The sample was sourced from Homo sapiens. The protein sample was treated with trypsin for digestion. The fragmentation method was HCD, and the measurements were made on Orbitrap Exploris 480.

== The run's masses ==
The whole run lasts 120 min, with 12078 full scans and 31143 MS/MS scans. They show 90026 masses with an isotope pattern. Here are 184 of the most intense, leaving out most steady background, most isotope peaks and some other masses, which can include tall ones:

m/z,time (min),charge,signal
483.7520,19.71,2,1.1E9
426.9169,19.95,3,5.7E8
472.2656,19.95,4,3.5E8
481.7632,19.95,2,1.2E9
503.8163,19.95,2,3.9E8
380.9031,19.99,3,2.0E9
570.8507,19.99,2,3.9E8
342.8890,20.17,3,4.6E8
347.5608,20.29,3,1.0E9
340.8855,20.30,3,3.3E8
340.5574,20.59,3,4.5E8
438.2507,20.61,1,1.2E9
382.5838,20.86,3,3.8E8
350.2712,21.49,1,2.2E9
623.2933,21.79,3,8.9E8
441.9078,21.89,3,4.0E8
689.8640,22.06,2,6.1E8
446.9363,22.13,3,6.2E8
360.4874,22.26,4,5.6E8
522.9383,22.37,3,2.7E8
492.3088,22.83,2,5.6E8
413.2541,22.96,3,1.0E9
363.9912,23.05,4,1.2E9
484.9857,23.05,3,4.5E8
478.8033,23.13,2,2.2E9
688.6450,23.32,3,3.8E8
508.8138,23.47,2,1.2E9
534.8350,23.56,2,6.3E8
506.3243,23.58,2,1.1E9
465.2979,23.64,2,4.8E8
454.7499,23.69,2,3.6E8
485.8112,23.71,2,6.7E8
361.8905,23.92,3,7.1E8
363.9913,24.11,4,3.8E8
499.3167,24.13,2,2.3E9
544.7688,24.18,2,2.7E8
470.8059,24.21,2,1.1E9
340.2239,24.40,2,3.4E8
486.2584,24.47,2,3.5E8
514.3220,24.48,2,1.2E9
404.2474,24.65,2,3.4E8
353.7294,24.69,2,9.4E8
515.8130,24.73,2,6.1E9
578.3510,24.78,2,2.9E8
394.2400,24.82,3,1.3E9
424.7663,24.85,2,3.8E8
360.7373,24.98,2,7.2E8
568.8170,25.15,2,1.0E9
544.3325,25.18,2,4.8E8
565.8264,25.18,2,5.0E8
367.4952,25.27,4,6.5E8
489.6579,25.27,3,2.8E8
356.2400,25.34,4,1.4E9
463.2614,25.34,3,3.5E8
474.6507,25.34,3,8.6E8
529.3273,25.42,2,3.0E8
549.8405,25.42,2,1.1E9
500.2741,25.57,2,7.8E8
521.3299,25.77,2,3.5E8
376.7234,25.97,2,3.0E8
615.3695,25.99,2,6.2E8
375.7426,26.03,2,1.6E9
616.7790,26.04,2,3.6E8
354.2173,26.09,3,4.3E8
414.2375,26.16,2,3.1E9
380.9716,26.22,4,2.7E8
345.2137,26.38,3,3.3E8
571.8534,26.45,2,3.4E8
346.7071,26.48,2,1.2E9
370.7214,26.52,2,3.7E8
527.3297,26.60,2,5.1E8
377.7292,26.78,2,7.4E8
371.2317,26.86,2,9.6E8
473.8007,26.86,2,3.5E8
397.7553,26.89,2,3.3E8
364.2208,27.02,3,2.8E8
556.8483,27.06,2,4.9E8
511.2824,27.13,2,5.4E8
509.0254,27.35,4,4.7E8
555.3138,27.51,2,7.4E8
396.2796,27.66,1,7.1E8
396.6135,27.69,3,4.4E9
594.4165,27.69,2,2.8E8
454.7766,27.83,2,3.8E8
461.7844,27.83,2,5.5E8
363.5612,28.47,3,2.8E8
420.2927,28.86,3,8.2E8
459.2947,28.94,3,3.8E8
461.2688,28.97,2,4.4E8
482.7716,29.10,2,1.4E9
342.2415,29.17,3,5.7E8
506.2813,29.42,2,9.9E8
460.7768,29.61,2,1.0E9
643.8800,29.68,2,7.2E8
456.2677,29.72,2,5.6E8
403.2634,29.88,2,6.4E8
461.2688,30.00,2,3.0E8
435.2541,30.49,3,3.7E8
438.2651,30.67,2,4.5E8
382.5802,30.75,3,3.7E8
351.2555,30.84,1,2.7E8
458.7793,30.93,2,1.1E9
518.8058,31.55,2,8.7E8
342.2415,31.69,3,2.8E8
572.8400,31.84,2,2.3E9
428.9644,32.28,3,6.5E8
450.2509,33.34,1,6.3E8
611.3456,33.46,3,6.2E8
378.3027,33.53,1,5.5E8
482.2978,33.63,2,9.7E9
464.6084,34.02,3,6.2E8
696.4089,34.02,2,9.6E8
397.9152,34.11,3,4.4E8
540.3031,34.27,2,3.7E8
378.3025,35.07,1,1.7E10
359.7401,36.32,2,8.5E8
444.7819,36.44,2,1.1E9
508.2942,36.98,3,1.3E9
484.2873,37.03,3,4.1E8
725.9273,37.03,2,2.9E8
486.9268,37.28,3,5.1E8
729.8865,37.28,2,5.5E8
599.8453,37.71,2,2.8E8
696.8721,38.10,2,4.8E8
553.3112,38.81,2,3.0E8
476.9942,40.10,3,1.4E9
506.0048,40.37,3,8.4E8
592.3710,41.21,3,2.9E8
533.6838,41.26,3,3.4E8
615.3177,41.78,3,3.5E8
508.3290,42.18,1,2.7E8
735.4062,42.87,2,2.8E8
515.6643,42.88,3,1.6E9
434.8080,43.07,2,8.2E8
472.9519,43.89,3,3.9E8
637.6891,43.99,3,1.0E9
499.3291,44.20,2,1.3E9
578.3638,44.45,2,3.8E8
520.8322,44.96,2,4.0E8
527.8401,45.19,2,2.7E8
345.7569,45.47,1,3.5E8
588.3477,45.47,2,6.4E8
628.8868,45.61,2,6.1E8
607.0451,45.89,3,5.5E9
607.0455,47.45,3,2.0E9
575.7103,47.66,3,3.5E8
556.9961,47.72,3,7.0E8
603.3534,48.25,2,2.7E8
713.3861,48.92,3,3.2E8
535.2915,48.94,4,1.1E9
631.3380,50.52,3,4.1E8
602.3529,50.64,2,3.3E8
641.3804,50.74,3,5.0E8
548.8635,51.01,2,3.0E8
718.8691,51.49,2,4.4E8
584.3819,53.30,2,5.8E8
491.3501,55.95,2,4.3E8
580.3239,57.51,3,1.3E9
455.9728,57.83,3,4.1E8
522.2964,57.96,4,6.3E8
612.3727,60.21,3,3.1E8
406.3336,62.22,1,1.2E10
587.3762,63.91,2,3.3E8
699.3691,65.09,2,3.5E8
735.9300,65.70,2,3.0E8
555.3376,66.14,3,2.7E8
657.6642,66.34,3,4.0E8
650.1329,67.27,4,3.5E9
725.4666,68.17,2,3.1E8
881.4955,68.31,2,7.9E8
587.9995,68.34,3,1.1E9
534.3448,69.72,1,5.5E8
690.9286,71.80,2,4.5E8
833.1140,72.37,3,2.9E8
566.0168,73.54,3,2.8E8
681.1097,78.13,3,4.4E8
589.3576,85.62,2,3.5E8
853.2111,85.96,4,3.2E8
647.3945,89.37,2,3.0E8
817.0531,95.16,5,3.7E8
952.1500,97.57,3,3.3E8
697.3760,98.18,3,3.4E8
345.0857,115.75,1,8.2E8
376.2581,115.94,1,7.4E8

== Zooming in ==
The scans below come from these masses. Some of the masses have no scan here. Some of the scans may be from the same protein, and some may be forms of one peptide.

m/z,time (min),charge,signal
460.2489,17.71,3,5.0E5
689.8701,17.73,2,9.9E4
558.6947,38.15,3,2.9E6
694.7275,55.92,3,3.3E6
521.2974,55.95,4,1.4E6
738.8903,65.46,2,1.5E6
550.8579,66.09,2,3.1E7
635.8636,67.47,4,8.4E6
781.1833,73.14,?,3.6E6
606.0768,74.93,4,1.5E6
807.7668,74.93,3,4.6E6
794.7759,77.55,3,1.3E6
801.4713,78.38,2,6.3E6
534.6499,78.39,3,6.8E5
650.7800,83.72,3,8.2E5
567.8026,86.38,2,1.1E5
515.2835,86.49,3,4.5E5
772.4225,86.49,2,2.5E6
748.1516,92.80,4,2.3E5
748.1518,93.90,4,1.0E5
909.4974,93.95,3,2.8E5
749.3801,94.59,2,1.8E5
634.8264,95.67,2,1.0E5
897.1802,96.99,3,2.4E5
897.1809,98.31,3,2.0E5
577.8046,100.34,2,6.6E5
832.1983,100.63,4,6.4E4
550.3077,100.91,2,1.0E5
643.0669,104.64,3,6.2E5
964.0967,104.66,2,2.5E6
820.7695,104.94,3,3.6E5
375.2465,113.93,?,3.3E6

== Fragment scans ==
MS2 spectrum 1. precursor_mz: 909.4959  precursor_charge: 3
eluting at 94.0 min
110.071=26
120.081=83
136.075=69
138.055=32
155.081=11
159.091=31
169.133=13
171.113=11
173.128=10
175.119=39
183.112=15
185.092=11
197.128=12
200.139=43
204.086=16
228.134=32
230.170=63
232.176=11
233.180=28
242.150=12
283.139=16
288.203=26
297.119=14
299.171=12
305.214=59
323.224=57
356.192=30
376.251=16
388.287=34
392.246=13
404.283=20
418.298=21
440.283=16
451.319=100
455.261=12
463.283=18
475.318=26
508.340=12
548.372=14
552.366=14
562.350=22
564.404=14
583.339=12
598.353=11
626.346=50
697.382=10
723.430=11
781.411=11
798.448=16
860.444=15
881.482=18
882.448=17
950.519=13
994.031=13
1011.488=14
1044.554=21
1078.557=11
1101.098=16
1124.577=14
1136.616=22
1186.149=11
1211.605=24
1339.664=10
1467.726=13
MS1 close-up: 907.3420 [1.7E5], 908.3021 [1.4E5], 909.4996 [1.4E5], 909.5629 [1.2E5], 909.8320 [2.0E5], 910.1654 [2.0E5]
Candidates:
  NLQVALTSK[TMTpro]QQSLETAMSFVAR (confidence 0.99)
From: Collagen alpha-3(VI) chain (COL6A3, P12111)
What each peak is: immonium F at 120.081, y1 at 175.119, a2 at 200.139, b2 at 228.134, internal QVA at 299.171, tag ion at 305.214, b3 at 356.192, b4 at 455.261, y8 at 882.448, y14(2+) at 950.519, y15(2+) at 994.031, y9 at 1011.488, y16(2+) at 1044.554, y17(2+) at 1101.098, y10 at 1124.577, y18(2+) at 1136.616, y19(2+) at 1186.149, y11 at 1211.605, y12 at 1339.664, y13 at 1467.726

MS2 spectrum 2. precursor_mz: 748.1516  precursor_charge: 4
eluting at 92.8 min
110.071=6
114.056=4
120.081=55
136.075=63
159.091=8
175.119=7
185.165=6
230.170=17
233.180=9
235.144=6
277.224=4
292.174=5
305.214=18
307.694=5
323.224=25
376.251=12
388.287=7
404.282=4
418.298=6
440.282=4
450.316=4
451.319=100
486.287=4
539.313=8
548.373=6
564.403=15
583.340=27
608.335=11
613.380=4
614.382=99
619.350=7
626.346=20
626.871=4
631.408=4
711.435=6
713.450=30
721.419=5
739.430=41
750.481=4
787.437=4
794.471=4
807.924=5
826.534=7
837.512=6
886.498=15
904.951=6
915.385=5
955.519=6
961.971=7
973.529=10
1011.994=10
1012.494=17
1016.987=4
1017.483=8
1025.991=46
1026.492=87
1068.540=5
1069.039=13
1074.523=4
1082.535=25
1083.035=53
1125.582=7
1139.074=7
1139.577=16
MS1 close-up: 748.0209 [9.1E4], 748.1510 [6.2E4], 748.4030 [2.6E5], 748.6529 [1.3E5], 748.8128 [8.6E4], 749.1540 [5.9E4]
Candidates:
  [TMTpro]-AYSLFSYNTQGRDNELLVYK[TMTpro] (confidence 0.99)
From: Serum amyloid P-component (APCS, P02743)
What each peak is: immonium F at 120.081, immonium Y at 136.075, tag ion at 305.214, y2(2+) at 307.694, b1 at 376.251, y1 at 451.319, b2 at 539.313, y7-17(2+) at 583.340, b3-18 at 608.335, y2 at 614.382, b3 at 626.346, a4 at 711.435, y3 at 713.450, b4-18 at 721.419, b4 at 739.430, y4 at 826.534, b5 at 886.498, b6-18 at 955.519, b6 at 973.529, b15-18(2+) at 1016.987, b15-17(2+) at 1017.483, b15(2+) at 1025.991, b15(2+) 13C at 1026.492, b16(2+) at 1082.535, b16(2+) 13C at 1083.035, b17(2+) at 1139.074, b17(2+) 13C at 1139.577

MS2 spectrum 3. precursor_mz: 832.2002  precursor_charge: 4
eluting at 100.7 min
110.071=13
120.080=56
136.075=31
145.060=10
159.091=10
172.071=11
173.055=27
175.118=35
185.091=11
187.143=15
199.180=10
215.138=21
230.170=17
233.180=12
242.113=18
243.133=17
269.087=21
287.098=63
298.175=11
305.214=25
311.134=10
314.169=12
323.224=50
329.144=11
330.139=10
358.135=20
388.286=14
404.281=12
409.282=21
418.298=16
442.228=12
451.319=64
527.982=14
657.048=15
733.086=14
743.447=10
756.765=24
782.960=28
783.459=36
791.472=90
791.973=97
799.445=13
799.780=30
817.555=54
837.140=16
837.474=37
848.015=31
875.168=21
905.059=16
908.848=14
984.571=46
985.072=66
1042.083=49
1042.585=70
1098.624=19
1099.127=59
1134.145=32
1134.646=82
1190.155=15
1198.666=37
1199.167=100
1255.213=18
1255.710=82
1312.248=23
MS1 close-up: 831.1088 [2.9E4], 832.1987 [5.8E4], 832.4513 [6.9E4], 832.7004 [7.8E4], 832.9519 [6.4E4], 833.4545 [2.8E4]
Candidates:
  DGNASGTTLLEALDC[Carbamidomethyl]ILPPTRPTDK[TMTpro]PLR (confidence 0.90)
From: Elongation factor 1-alpha 1 (EEF1A1, P68104) (or a close relative)
What each peak is: a2 at 145.060, b2 at 173.055, y1 at 175.118, b3-18 at 269.087, b3 at 287.098, tag ion at 305.214, internal LEA at 314.169, a4 at 330.139, b4 at 358.135, y4(2+) at 409.282, y11(3+) at 527.982, y11-17(2+) at 782.960, y11-17(2+) 13C at 783.459, y11(2+) at 791.472, y11(2+) 13C at 791.973, y18(3+) at 799.445, y18(3+) 13C at 799.780, y4 at 817.555, y19(3+) at 837.140, y19(3+) 13C at 837.474, y12(2+) at 848.015, y14(2+) at 984.571, y14(2+) 13C at 985.072, y15(2+) at 1042.083, y15(2+) 13C at 1042.585, y16(2+) at 1098.624, y17(2+) at 1134.145, y17(2+) 13C at 1134.646, y18-17(2+) at 1190.155, y18(2+) at 1198.666, y18(2+) 13C at 1199.167, y19(2+) at 1255.213

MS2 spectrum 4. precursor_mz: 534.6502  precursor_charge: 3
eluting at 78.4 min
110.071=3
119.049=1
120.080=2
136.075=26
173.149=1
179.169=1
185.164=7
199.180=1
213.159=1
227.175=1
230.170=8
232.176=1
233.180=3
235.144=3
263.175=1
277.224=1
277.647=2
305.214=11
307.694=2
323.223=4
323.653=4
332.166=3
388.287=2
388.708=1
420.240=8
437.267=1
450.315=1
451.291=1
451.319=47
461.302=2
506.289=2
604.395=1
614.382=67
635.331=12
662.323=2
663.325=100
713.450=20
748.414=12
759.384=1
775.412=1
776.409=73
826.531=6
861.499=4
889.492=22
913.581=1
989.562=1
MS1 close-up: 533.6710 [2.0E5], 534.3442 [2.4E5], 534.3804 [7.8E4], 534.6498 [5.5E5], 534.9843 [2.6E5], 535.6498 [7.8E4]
Relative to scan 2, the neutral mass is about 1387.65 Da lighter. The peaks in common include that scan's y1, y2, y2(2+), y3 and y4.
Candidates:
  [TMTpro]-DNELLVYK[TMTpro] (confidence 0.99)
From: Serum amyloid P-component (APCS, P02743)
What each peak is: immonium Y at 136.075, internal LV-28 at 185.164, internal LL-28 at 199.180, internal LV at 213.159, internal LL at 227.175, tag ion at 305.214, y2(2+) at 307.694, b1 at 420.240, y1 at 451.319, a2 at 506.289, y2 at 614.382, a3 at 635.331, b3 at 663.325, y3 at 713.450, a4 at 748.414, b4-17 at 759.384, b4 at 776.409, y4 at 826.531, a5 at 861.499, b5 at 889.492

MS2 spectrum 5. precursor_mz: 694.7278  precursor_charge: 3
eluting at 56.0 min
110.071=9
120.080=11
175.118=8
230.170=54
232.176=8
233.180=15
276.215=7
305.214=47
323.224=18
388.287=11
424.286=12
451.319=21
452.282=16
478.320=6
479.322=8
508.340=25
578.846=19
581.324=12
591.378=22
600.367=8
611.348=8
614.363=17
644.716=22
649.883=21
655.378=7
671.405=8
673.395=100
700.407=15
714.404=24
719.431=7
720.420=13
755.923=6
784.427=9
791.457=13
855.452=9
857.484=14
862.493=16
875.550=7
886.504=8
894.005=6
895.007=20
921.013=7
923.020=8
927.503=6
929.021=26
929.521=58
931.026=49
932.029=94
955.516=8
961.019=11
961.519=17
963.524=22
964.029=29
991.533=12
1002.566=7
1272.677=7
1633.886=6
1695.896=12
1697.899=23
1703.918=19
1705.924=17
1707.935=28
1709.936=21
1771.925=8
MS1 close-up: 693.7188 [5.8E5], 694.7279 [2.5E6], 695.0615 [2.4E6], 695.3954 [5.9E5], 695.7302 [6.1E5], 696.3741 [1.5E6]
Candidates:
  [TMTpro]-FEK[TMTpro]E[Methyl]AAEM[Oxidation]GK[TMTpro] (confidence 0.85)
From: Elongation factor 1-alpha 1 (EEF1A1, P68104) (or a close relative)
What each peak is: immonium F at 120.080, tag ion at 305.214, a1 at 424.286, y1 at 451.319, b1 at 452.282, y2 at 508.340, b4(2+) at 578.846, b2 at 581.324, y3-64 at 591.378, b5(2+) at 614.363, b6(2+) at 649.883, y3 at 655.378, precursor-64(3+) at 673.395, b7(2+) at 714.404, y4-64 at 720.420, y5-64 at 791.457, y5 at 855.452, y6-64 at 862.493

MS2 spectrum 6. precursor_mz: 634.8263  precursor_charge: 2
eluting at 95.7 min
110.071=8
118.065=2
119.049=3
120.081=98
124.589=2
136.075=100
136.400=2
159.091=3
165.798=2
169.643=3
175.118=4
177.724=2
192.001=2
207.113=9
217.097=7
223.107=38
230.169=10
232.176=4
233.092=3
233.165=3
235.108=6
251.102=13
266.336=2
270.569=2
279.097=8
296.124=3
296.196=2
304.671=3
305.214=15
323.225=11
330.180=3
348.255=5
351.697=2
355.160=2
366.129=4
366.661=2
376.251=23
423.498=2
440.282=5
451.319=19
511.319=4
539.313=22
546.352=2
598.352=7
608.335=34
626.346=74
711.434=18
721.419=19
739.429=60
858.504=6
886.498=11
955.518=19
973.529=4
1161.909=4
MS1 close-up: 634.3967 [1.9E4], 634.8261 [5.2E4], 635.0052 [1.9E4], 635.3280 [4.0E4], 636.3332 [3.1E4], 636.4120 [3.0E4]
Against scan 2, the neutral mass is about 1720.94 Da lighter. Recurring here: scan 2's b1, b2, b3, b4, b5 and b6.
Candidates:
  [TMTpro]-AYSLFSYN (confidence 0.99)
From: Serum amyloid P-component (APCS, P02743)
What each peak is: immonium F at 120.081, immonium Y at 136.075, internal FS-28 at 207.113, internal FS-18 at 217.097, internal YS-28 at 223.107, internal YS-18 at 233.092, internal FS at 235.108, internal YS at 251.102, y2-17 at 279.097, y2 at 296.124, tag ion at 305.214, a1 at 348.255, y3-17 at 366.129, b1 at 376.251, a2 at 511.319, b2 at 539.313, a3 at 598.352, b3-18 at 608.335, b3 at 626.346, a4 at 711.434, b4-18 at 721.419, b4 at 739.429, a5 at 858.504, b5 at 886.498, b6-18 at 955.518, b6 at 973.529

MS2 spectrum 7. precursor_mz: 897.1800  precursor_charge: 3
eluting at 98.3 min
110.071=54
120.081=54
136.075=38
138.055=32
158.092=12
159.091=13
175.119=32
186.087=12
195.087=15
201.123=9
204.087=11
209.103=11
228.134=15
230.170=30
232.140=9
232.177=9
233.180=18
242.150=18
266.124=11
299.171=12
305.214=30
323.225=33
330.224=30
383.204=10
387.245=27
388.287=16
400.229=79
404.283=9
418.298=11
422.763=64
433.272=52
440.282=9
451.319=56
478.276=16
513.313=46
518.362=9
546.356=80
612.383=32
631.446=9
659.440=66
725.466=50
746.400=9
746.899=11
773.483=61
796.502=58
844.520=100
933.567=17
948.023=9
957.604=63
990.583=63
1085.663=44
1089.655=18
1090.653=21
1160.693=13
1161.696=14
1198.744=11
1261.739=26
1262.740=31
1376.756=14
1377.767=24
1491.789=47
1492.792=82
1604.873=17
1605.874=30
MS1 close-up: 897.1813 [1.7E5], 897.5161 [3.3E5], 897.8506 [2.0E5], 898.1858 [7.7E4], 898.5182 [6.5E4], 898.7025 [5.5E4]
Candidates:
  [TMTpro]-QLINALQIN[Deamidated]N[Deamidated]TAVGHALVLPAGR (confidence 0.99)
From: Collagen alpha-3(VI) chain (COL6A3, P12111)
What each peak is: immonium H at 110.071, y1-17 at 158.092, y1 at 175.119, internal NA at 186.087, internal GH at 195.087, internal HA at 209.103, internal IN at 228.134, y2 at 232.140, internal LQ at 242.150, internal GHA at 266.124, internal INA at 299.171, tag ion at 305.214, y4-17 at 383.204, y4 at 400.229, b1 at 433.272, y5 at 513.313, a2 at 518.362, b2 at 546.356, y6 at 612.383, a3 at 631.446, b3 at 659.440, y7 at 725.466, y15(2+) at 746.400, y15(2+) 13C at 746.899, b4 at 773.483, y8 at 796.502, b5 at 844.520, y9 at 933.567, b6 at 957.604, y10 at 990.583, b7 at 1085.663, y11 at 1089.655, y11 13C at 1090.653, y12 at 1160.693, y12 13C at 1161.696, b8 at 1198.744, y13 at 1261.739, y13 13C at 1262.740, y14 at 1376.756, y15 at 1491.789, y15 13C at 1492.792, y16 at 1604.873, y16 13C at 1605.874

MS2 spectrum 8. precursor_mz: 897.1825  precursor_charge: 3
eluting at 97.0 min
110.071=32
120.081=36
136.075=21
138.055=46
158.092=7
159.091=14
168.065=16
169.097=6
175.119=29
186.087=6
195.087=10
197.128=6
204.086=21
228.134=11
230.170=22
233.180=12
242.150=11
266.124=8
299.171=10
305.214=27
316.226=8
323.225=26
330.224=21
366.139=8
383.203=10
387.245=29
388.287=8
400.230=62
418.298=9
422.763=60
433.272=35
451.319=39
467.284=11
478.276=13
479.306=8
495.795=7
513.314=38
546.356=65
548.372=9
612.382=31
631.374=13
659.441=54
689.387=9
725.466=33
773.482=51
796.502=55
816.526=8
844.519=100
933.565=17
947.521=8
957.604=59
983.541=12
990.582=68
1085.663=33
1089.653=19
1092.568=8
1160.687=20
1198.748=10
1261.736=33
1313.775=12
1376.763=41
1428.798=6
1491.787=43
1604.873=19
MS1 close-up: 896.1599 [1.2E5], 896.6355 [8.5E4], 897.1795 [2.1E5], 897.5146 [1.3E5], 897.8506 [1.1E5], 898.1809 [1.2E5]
Same precursor as scan 7. Shared peaks include scan 7's y9, y10, y11, y12, y13, y14, y15 and y16.
Candidates:
  [TMTpro]-QLINALQIN[Deamidated]N[Deamidated]TAVGHALVLPAGR (confidence 0.99)
From: Collagen alpha-3(VI) chain (COL6A3, P12111)
What each peak is: immonium H at 110.071, y1-17 at 158.092, internal PA at 169.097, y1 at 175.119, internal NA at 186.087, internal GH at 195.087, internal IN at 228.134, internal LQ at 242.150, internal GHA at 266.124, internal INA at 299.171, tag ion at 305.214, y4-17 at 383.203, y4 at 400.230, b1 at 433.272, y9(2+) at 467.284, y10(2+) at 495.795, y5 at 513.314, b2 at 546.356, y6 at 612.382, y13(2+) at 631.374, b3 at 659.441, y7 at 725.466, b4 at 773.482, y8 at 796.502, a5 at 816.526, b5 at 844.519, y9 at 933.565, b15(2+) at 947.521, b6 at 957.604, y10 at 990.582, b7 at 1085.663, y11 at 1089.653, y12 at 1160.687, b8 at 1198.748, y13 at 1261.736, b9 at 1313.775, y14 at 1376.763, b10 at 1428.798, y15 at 1491.787, y16 at 1604.873

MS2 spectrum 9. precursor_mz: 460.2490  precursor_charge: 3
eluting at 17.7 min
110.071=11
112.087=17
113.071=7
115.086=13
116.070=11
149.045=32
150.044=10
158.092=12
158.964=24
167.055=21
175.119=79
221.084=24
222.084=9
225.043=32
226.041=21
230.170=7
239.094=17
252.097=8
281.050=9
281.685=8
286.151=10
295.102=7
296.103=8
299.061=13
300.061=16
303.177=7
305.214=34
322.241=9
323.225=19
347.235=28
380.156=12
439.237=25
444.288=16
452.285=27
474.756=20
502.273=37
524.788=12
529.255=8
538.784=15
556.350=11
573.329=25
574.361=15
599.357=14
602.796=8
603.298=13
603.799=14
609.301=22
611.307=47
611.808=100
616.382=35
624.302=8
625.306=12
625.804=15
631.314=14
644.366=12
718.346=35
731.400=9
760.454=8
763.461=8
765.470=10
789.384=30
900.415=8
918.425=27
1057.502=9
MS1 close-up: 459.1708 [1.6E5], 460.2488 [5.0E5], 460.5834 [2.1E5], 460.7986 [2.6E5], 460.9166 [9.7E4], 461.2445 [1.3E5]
Candidates:
  [TMTpro]-RQ[Deamidated]ASEAQQR (confidence 0.99)
From: Laminin subunit beta-2 (LAMB2, P55268)
What each peak is: immonium R-17 at 112.087, y1-17 at 158.092, y1 at 175.119, y2-17 at 286.151, y2 at 303.177, tag ion at 305.214, b5(2+) at 439.237, b6(2+) at 474.756, y4 at 502.273, b7(2+) at 538.784, b2-17 at 573.329, y5 at 631.314, b3-17 at 644.366, y6 at 718.346, b4-17 at 731.400, y7 at 789.384, y8-18 at 900.415, y8 at 918.425

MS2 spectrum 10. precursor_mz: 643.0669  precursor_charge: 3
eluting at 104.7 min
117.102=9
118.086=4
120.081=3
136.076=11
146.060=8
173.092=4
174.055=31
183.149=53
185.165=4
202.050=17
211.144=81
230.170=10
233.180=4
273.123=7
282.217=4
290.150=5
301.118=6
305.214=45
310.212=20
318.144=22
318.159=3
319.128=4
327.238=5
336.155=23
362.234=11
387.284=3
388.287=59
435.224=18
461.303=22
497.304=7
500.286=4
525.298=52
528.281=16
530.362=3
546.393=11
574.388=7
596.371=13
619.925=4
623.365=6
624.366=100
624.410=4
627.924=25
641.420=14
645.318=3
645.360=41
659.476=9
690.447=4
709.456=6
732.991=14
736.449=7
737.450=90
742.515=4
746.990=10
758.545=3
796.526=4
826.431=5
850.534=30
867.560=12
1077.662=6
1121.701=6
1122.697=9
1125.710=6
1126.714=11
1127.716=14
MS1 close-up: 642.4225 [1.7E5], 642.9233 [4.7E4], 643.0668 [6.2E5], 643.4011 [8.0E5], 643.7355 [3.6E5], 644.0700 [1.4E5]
Candidates:
  [TMTpro]-GYVIIK[TMTpro]PLVW[Dioxidation]V (confidence 0.90)
From: Serum amyloid P-component (APCS, P02743)
What each peak is: y1 at 118.086, immonium Y at 136.076, internal PL-28 at 183.149, internal PL at 211.144, tag ion at 305.214, internal PLV at 310.212, y2-18 at 318.144, y2 at 336.155, b1 at 362.234, y3 at 435.224, a2 at 497.304, b2 at 525.298, internal PLVW[Dioxidation] at 528.281, internal K[TMTpro]P at 530.362, internal IK[TMTpro] at 546.393, a3 at 596.371, b3 at 624.366, y5 at 645.360, internal IIK[TMTpro] at 659.476, b7(2+) at 690.447, a4 at 709.456, b4 at 737.450, internal K[TMTpro]PLV at 742.515, b8(2+) at 746.990, internal VIIK[TMTpro] at 758.545, b9(2+) at 796.526, b5 at 850.534, y6 at 1077.662

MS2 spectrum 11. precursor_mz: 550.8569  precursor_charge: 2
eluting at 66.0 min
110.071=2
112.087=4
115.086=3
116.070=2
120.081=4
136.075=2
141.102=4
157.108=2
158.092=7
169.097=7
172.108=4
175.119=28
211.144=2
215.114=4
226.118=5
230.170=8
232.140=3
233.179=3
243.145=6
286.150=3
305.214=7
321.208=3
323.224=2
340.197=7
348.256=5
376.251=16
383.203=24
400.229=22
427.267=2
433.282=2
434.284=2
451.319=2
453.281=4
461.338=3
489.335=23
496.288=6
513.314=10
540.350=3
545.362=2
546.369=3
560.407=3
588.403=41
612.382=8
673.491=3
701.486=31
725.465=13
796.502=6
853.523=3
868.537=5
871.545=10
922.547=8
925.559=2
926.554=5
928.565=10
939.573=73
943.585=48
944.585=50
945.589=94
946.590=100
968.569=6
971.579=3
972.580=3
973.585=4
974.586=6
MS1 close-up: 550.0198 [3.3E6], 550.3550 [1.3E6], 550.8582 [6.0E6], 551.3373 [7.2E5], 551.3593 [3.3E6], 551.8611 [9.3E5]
Compared with scan 7, this peptide measures about 1588.82 Da lighter. Shared peaks include scan 7's y1, y2, y4, y5, y6 and y7.
Candidates:
  [TMTpro]-ALVLPAGR (confidence 0.99)
From: Collagen alpha-3(VI) chain (COL6A3, P12111)
What each peak is: immonium R-17 at 112.087, y1-18 at 157.108, y1-17 at 158.092, y1 at 175.119, y2-17 at 215.114, internal PAG at 226.118, y2 at 232.140, y3-17 at 286.150, tag ion at 305.214, a1 at 348.256, b1 at 376.251, y4-17 at 383.203, y4 at 400.229, a2 at 461.338, b2 at 489.335, y5-17 at 496.288, y5 at 513.314, a3 at 560.407, b3 at 588.403, y6 at 612.382, a4 at 673.491, b4 at 701.486, y7 at 725.465

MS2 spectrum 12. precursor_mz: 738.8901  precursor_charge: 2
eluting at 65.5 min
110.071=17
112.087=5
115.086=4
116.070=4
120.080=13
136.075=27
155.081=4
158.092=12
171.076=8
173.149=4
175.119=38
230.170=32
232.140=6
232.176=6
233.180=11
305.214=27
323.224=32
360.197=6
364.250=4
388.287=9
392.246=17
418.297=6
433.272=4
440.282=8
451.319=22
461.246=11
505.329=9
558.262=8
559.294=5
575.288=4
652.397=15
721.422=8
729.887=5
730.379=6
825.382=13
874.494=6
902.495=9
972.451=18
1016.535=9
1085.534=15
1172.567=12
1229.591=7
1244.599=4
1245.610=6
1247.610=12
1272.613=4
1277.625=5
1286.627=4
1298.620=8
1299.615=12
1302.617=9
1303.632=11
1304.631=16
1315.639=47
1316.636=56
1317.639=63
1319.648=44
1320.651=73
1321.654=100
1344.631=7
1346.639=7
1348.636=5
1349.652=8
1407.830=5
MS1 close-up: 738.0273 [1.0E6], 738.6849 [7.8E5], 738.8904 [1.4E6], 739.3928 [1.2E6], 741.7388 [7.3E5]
Candidates:
  [TMTpro]-SLFSYNTQGR (confidence 0.99)
From: Serum amyloid P-component (APCS, P02743)
What each peak is: immonium R-17 at 112.087, immonium F at 120.080, immonium Y at 136.075, y1-17 at 158.092, y1 at 175.119, y2 at 232.140, tag ion at 305.214, y3 at 360.197, a1 at 364.250, b1 at 392.246, y4 at 461.246, b2 at 505.329, y5-17 at 558.262, y5 at 575.288, b3 at 652.397, b4-18 at 721.422, precursor-18(2+) at 729.887, precursor-17(2+) at 730.379, y7 at 825.382, a5 at 874.494, b5 at 902.495, y8 at 972.451, b6 at 1016.535, y9 at 1085.534

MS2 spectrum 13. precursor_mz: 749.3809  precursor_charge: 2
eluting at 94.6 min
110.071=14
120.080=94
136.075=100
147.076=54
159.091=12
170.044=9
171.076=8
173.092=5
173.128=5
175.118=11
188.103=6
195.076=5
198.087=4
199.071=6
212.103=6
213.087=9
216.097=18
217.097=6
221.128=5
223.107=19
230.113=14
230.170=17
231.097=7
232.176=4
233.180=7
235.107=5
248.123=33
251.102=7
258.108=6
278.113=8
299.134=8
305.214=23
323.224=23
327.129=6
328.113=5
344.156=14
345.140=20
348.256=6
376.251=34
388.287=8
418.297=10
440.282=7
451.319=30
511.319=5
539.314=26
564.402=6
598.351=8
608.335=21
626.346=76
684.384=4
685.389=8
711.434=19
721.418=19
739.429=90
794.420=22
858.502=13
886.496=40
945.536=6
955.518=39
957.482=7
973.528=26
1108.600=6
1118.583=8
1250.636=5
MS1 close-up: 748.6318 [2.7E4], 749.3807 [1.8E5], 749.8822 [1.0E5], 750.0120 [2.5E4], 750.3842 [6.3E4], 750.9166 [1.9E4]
Compared with scan 6, this peptide measures about 229.11 Da heavier. Shared peaks include that scan's b1, b2, b3, b4, b5 and b6.
Candidates:
  [TMTpro]-AYSLFSYNTQ (confidence 0.99)
From: Serum amyloid P-component (APCS, P02743)
What each peak is: immonium F at 120.080, immonium Y at 136.075, y1 at 147.076, internal NT-28 at 188.103, internal NT-18 at 198.087, internal NT at 216.097, internal FS-18 at 217.097, internal YS-28 at 223.107, y2-18 at 230.113, y2-17 at 231.097, internal FS at 235.107, y2 at 248.123, internal YS at 251.102, internal YN at 278.113, tag ion at 305.214, y3-18 at 344.156, y3-17 at 345.140, a1 at 348.256, b1 at 376.251, a2 at 511.319, b2 at 539.314, a3 at 598.351, b3-18 at 608.335, b3 at 626.346, a4 at 711.434, b4-18 at 721.418, b4 at 739.429, a5 at 858.502, b5 at 886.496, a6 at 945.536, b6-18 at 955.518, b6 at 973.528, b7-18 at 1118.583, b8 at 1250.636

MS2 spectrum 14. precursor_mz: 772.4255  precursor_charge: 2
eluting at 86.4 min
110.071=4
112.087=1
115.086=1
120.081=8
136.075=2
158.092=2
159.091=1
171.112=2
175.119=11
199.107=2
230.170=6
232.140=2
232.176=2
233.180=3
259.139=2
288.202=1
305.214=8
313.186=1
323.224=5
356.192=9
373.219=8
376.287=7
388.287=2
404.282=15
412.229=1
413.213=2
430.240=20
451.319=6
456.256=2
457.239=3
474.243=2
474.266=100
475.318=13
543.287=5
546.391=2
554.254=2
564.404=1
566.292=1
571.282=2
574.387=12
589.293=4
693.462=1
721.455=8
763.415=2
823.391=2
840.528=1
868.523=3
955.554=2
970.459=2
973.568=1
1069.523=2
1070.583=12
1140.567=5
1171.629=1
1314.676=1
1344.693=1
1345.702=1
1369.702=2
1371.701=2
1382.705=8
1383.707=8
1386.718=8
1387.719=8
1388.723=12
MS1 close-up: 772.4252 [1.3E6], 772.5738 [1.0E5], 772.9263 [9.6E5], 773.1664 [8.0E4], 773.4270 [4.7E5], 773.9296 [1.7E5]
Candidates:
  [TMTpro]-VAVFFSN[Deamidated]TPTR (confidence 0.99)
From: Collagen alpha-3(VI) chain (COL6A3, P12111)
What each peak is: immonium R-17 at 112.087, immonium F at 120.081, y1-17 at 158.092, internal AV at 171.112, y1 at 175.119, internal TP at 199.107, y2-17 at 259.139, tag ion at 305.214, y3-17 at 356.192, y3 at 373.219, a1 at 376.287, b1 at 404.282, y4-18 at 456.256, y4-17 at 457.239, y4 at 474.266, b2 at 475.318, a3 at 546.391, y5-18 at 571.282, b3 at 574.387, y5 at 589.293, a4 at 693.462, b4 at 721.455, precursor-18(2+) at 763.415, y7 at 823.391, a5 at 840.528, b5 at 868.523, b6 at 955.554, y8 at 970.459, y9 at 1069.523, b7 at 1070.583, y10 at 1140.567, b8 at 1171.629

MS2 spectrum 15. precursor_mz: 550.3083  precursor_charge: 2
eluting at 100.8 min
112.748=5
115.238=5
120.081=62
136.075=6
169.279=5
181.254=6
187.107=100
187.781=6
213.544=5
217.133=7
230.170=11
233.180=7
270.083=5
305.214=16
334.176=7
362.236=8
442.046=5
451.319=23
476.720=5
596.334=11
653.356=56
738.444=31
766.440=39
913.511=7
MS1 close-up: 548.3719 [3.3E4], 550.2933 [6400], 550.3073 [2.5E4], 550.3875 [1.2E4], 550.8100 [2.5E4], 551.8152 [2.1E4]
Candidates:
  [TMTpro]-GFSGIFPA (confidence 0.98)
From: Laminin subunit beta-2 (LAMB2, P55268)
What each peak is: immonium F at 120.081, y2 at 187.107, tag ion at 305.214, y3 at 334.176, b1 at 362.236, b3 at 596.334, b4 at 653.356, a5 at 738.444, b5 at 766.440, b6 at 913.511

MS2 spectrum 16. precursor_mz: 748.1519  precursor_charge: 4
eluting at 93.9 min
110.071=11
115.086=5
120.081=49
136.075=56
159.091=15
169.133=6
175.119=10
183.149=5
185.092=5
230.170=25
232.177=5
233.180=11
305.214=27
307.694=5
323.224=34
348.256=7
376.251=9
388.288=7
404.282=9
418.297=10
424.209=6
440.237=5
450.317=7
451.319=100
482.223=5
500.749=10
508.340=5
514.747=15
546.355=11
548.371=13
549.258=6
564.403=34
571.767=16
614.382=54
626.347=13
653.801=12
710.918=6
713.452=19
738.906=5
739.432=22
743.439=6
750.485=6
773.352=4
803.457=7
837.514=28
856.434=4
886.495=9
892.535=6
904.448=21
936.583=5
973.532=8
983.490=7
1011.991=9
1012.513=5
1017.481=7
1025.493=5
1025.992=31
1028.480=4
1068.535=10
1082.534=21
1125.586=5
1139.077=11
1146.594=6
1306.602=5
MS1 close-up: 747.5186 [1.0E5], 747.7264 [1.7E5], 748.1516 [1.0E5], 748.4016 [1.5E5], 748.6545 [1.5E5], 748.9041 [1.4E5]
The same precursor as scan 2. The peaks in common include scan 2's b6, b15(2+), b16(2+), b17(2+), y1, y2, y2(2+) and y3.
Candidates:
  [TMTpro]-AYSLFSYNTQGRDNELLVYK[TMTpro] (confidence 0.99)
From: Serum amyloid P-component (APCS, P02743)
What each peak is: immonium F at 120.081, immonium Y at 136.075, tag ion at 305.214, y2(2+) at 307.694, a1 at 348.256, b1 at 376.251, y1 at 451.319, y2 at 614.382, b3 at 626.347, y3 at 713.452, b4 at 739.432, b5 at 886.495, b13(2+) at 904.448, b6 at 973.532, b15-17(2+) at 1017.481, b15(2+) at 1025.992, b16(2+) at 1082.534, b17(2+) at 1139.077

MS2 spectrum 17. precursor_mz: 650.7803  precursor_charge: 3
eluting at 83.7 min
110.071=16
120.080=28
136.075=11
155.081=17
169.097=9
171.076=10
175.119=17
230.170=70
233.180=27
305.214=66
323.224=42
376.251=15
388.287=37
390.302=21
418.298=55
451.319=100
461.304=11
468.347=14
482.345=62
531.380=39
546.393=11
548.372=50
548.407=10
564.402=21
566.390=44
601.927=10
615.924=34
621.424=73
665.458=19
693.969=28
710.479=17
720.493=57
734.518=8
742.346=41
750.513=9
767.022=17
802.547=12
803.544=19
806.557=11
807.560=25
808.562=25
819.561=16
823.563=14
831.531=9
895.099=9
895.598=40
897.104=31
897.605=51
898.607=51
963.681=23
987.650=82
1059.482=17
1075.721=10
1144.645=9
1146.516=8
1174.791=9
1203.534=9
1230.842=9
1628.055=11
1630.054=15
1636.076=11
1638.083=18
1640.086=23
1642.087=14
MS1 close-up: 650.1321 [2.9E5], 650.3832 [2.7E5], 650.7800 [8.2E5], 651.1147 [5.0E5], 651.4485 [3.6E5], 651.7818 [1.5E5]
Candidates:
  [TMTpro]-LLK[TMTpro]PAVVGIK[TMTpro] (confidence 0.99)
From: Voltage-dependent calcium channel subunit alpha-2/delta-1 (CACNA2D1, P54289)
What each peak is: internal PA at 169.097, tag ion at 305.214, a1 at 390.302, b1 at 418.298, y1 at 451.319, b3(2+) at 482.345, b2 at 531.380, y2-18 at 546.393, y2 at 564.402, b5(2+) at 566.390, b6(2+) at 615.924, y3 at 621.424, b7(2+) at 665.458, b8(2+) at 693.969, y8(2+) at 710.479, y4 at 720.493, b9(2+) at 750.513, y9(2+) at 767.022, y5 at 819.561, b3 at 963.681, y7 at 987.650, b6 at 1230.842

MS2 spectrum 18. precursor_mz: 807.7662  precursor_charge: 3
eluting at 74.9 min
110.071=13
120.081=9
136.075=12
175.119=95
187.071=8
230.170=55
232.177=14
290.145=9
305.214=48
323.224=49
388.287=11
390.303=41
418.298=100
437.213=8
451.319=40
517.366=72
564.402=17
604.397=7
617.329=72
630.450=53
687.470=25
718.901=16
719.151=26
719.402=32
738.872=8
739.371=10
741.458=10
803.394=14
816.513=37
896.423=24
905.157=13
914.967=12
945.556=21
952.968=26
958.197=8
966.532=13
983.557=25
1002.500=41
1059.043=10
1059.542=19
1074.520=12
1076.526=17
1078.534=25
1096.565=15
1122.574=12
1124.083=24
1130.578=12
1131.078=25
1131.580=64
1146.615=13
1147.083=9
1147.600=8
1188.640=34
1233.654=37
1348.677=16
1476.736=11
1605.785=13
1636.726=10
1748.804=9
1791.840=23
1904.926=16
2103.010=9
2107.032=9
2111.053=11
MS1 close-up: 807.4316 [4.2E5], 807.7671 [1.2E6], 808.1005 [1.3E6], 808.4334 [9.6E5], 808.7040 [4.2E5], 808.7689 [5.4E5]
Candidates:
  [TMTpro]-IVLGQ[Deamidated]EQDSYGGK[TMTpro]FDR (confidence 0.99)
From: Serum amyloid P-component (APCS, P02743)
What each peak is: immonium F at 120.081, immonium Y at 136.075, y1 at 175.119, internal GQ[Deamidated] at 187.071, y2 at 290.145, tag ion at 305.214, a1 at 390.303, b1 at 418.298, y3 at 437.213, b2 at 517.366, y8(2+) at 617.329, b3 at 630.450, b4 at 687.470, y10(2+) at 738.872, y10(2+) 13C at 739.371, y11(2+) at 803.394, b5 at 816.513, y13(2+) at 896.423, b6 at 945.556, y14(2+) at 952.968, y6-17 at 966.532, y6 at 983.557, y15(2+) at 1002.500, b15(2+) at 1124.083, y7 at 1146.615, b8 at 1188.640, y8 at 1233.654, y9 at 1348.677, y10 at 1476.736, y11 at 1605.785, y13 at 1791.840, y14 at 1904.926

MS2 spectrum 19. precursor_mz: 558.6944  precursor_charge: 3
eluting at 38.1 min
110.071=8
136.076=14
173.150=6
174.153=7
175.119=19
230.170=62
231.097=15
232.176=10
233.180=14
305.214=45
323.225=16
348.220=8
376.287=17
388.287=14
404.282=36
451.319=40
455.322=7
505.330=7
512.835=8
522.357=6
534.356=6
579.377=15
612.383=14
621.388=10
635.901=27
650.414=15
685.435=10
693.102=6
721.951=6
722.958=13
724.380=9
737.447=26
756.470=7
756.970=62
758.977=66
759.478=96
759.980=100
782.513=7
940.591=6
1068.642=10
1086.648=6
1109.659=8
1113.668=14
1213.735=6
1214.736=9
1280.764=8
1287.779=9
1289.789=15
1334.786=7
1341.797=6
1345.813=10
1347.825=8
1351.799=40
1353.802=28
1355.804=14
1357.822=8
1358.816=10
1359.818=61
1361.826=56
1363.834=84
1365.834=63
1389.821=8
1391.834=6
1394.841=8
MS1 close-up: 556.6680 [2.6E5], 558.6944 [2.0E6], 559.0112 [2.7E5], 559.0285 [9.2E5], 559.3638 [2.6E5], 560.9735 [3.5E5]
Candidates:
  [TMTpro]-VTK[TMTpro]SAQK[TMTpro] (confidence 0.99)
From: Elongation factor 1-alpha 1 (EEF1A1, P68104) (or a close relative)
What each peak is: tag ion at 305.214, a1 at 376.287, b1 at 404.282, y1 at 451.319, b2 at 505.330, b4(2+) at 512.835, y2 at 579.377, b6(2+) at 612.383, y6(2+) at 635.901, y3 at 650.414, y4 at 737.447

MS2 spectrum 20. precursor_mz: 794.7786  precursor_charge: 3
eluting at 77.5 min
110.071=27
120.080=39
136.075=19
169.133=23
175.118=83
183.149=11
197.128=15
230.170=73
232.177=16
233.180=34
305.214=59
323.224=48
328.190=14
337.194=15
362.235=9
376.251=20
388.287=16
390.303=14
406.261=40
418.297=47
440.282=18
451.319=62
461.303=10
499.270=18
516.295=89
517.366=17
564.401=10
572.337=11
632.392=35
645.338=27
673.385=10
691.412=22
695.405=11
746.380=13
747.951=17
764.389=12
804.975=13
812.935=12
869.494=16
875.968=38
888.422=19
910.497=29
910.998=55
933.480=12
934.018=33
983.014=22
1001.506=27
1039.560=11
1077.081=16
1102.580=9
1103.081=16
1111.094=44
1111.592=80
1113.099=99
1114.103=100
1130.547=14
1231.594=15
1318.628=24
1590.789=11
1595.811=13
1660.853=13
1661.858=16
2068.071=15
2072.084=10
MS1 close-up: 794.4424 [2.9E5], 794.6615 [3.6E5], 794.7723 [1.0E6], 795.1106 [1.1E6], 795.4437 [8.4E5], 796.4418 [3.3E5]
Candidates:
  [TMTpro]-LVDK[TMTpro]STELNEEPLMR (confidence 0.99)
From: Collagen alpha-3(VI) chain (COL6A3, P12111)
What each peak is: y1 at 175.118, tag ion at 305.214, a1 at 390.303, b1 at 418.297, y4-17 at 499.270, y4 at 516.295, b2 at 517.366, b3 at 632.392, y5 at 645.338, b7(2+) at 691.412, b8(2+) at 747.951, b9(2+) at 804.975, b10(2+) at 869.494, y12(2+) at 875.968, y7 at 888.422, y13(2+) at 933.480, b11(2+) at 934.018, y14(2+) at 983.014, y8 at 1001.506, y9 at 1130.547, y10 at 1231.594, y11 at 1318.628

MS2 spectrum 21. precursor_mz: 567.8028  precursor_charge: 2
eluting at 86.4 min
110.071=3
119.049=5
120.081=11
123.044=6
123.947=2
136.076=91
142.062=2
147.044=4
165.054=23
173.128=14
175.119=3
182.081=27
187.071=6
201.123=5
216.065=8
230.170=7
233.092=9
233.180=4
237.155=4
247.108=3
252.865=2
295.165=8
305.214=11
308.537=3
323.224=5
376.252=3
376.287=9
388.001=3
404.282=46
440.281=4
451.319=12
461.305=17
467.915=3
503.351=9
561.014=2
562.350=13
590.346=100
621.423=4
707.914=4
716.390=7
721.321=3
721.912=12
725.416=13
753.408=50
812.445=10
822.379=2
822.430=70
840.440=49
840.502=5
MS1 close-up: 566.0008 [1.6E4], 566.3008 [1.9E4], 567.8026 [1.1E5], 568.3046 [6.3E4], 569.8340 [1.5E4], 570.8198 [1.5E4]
Candidates:
  [TMTpro]-VGEYSLY (confidence 0.99)
From: Serum amyloid P-component (APCS, P02743)
What each peak is: immonium Y at 136.076, internal SL-28 at 173.128, y1 at 182.081, internal GE at 187.071, internal SL at 201.123, y2 at 295.165, tag ion at 305.214, a1 at 376.287, b1 at 404.282, b2 at 461.305, a3 at 562.350, b3 at 590.346, a4 at 725.416, b4 at 753.408, a5 at 812.445, b5-18 at 822.430, b5 at 840.440

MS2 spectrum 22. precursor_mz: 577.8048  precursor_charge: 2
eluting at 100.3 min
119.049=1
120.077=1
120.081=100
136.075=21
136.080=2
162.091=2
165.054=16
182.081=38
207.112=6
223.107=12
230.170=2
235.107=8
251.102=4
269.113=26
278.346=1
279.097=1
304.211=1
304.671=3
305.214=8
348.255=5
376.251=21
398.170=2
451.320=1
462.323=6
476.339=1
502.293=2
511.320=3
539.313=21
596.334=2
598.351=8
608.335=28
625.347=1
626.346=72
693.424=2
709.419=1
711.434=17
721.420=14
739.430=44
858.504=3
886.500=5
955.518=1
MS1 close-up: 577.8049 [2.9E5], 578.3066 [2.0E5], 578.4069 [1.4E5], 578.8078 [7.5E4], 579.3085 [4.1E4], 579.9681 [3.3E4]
Compared with scan 6, this peptide measures about 114.04 Da lighter. The peaks in common include that scan's b1, b2, b3, b4 and b5. Shifted by that mass: that scan's y2 to 182.081 (y1 here).
Candidates:
  [TMTpro]-AYSLFSY (confidence 0.99)
From: Serum amyloid P-component (APCS, P02743)
What each peak is: immonium F at 120.081, immonium Y at 136.075, y1 at 182.081, internal FS-28 at 207.112, internal FS at 235.107, y2-18 at 251.102, y2 at 269.113, tag ion at 305.214, a1 at 348.255, b1 at 376.251, y3-18 at 398.170, a2 at 511.320, b2 at 539.313, a3 at 598.351, b3-18 at 608.335, b3 at 626.346, a4 at 711.434, b4-18 at 721.420, b4 at 739.430, a5 at 858.504, b5 at 886.500, b6-18 at 955.518

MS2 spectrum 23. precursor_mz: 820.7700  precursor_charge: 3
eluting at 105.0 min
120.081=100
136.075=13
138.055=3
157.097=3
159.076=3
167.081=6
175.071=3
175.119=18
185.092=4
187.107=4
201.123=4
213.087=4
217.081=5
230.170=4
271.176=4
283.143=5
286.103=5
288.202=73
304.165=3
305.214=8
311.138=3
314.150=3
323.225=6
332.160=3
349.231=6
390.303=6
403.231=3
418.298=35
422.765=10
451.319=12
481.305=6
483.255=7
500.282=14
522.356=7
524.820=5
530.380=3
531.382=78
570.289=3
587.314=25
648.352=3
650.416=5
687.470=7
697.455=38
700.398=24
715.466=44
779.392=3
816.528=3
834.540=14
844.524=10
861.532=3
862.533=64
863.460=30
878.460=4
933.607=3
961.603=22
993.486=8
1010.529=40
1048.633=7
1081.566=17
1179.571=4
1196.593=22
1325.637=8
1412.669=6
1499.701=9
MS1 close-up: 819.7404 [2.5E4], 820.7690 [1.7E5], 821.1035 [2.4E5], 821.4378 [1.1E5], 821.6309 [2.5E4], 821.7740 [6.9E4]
Candidates:
  [TMTpro]-LLPSFVSSEN[Deamidated]AFYLSPDIR (confidence 0.99)
From: Collagen alpha-3(VI) chain (COL6A3, P12111)
What each peak is: immonium F at 120.081, immonium Y at 136.075, internal PS-28 at 157.097, internal PS-18 at 167.081, internal SS at 175.071, y1 at 175.119, internal PS at 185.092, internal VS at 187.107, internal LS at 201.123, internal PD at 213.087, internal SE at 217.081, y2-17 at 271.176, internal FY-28 at 283.143, y2 at 288.202, tag ion at 305.214, internal FY at 311.138, internal PSF-18 at 314.150, internal PSF at 332.160, a1 at 390.303, y3 at 403.231, b1 at 418.298, y4-17 at 483.255, y4 at 500.282, b2 at 531.382, y5-17 at 570.289, y5 at 587.314, a4 at 687.470, b4-18 at 697.455, y6 at 700.398, b4 at 715.466, a5 at 834.540, b5-18 at 844.524, b5 at 862.533, y7 at 863.460, a6 at 933.607, b6 at 961.603, y8 at 1010.529, b7 at 1048.633, y9 at 1081.566, y10-17 at 1179.571, y10 at 1196.593, y11 at 1325.637, y12 at 1412.669, y13 at 1499.701

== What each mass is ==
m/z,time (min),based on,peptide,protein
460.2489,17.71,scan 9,[TMTpro]-RQ[Deamidated]ASEAQQR,LAMB2
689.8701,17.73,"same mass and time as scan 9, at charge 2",[TMTpro]-RQ[Deamidated]ASEAQQR,LAMB2
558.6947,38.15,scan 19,[TMTpro]-VTK[TMTpro]SAQK[TMTpro],EEF1A1 (or a close relative)
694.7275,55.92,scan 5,[TMTpro]-FEK[TMTpro]E[Methyl]AAEM[Oxidation]GK[TMTpro],EEF1A1 (or a close relative)
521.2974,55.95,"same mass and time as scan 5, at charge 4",[TMTpro]-FEK[TMTpro]E[Methyl]AAEM[Oxidation]GK[TMTpro],EEF1A1 (or a close relative)
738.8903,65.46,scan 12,[TMTpro]-SLFSYNTQGR,APCS
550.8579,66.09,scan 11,[TMTpro]-ALVLPAGR,COL6A3
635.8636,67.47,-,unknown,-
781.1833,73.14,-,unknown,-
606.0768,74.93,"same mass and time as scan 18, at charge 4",[TMTpro]-IVLGQ[Deamidated]EQDSYGGK[TMTpro]FDR,APCS
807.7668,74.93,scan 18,[TMTpro]-IVLGQ[Deamidated]EQDSYGGK[TMTpro]FDR,APCS
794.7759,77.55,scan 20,[TMTpro]-LVDK[TMTpro]STELNEEPLMR,COL6A3
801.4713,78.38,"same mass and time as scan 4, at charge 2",[TMTpro]-DNELLVYK[TMTpro],APCS
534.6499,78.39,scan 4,[TMTpro]-DNELLVYK[TMTpro],APCS
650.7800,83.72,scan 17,[TMTpro]-LLK[TMTpro]PAVVGIK[TMTpro],CACNA2D1
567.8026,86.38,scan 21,[TMTpro]-VGEYSLY,APCS
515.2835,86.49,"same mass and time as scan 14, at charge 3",[TMTpro]-VAVFFSN[Deamidated]TPTR,COL6A3
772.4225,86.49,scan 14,[TMTpro]-VAVFFSN[Deamidated]TPTR,COL6A3
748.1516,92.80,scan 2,[TMTpro]-AYSLFSYNTQGRDNELLVYK[TMTpro],APCS
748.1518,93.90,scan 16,[TMTpro]-AYSLFSYNTQGRDNELLVYK[TMTpro],APCS
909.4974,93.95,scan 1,NLQVALTSK[TMTpro]QQSLETAMSFVAR,COL6A3
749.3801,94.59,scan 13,[TMTpro]-AYSLFSYNTQ,APCS
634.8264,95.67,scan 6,[TMTpro]-AYSLFSYN,APCS
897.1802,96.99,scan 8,[TMTpro]-QLINALQIN[Deamidated]N[Deamidated]TAVGHALVLPAGR,COL6A3
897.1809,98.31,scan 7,[TMTpro]-QLINALQIN[Deamidated]N[Deamidated]TAVGHALVLPAGR,COL6A3
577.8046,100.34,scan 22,[TMTpro]-AYSLFSY,APCS
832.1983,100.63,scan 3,DGNASGTTLLEALDC[Carbamidomethyl]ILPPTRPTDK[TMTpro]PLR,EEF1A1 (or a close relative)
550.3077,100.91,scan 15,[TMTpro]-GFSGIFPA,LAMB2
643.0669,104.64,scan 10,[TMTpro]-GYVIIK[TMTpro]PLVW[Dioxidation]V,APCS
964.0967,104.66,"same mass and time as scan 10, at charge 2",[TMTpro]-GYVIIK[TMTpro]PLVW[Dioxidation]V,APCS
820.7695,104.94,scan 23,[TMTpro]-LLPSFVSSEN[Deamidated]AFYLSPDIR,COL6A3
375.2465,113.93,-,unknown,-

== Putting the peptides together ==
- Scans 1, 7, 8, 11, 14, 20 and 23: 6 peptides of Collagen alpha-3(VI) chain (COL6A3, P12111). These scans cover residues 2475-2496, 2511-2521, 2550-2572, 2797-2811 and 2815-2833 of its 3177 residues.
- Scans 2, 4, 6, 10, 12, 13, 16, 18, 21 and 22: 9 peptides of Serum amyloid P-component (APCS, P02743). These scans cover residues 65-84, 87-93, 150-165 and 213-223 of its 223 residues.
- Scans 3, 5 and 19: 3 peptides of Elongation factor 1-alpha 1 (EEF1A1, P68104). These scans cover residues 42-51, 220-247 and 451-457 of its 462 residues. Each could also come from a close relative.
- Scans 9 and 15: 2 peptides of Laminin subunit beta-2 (LAMB2, P55268). These scans cover residues 1179-1186 and 1482-1490 of its 1798 residues.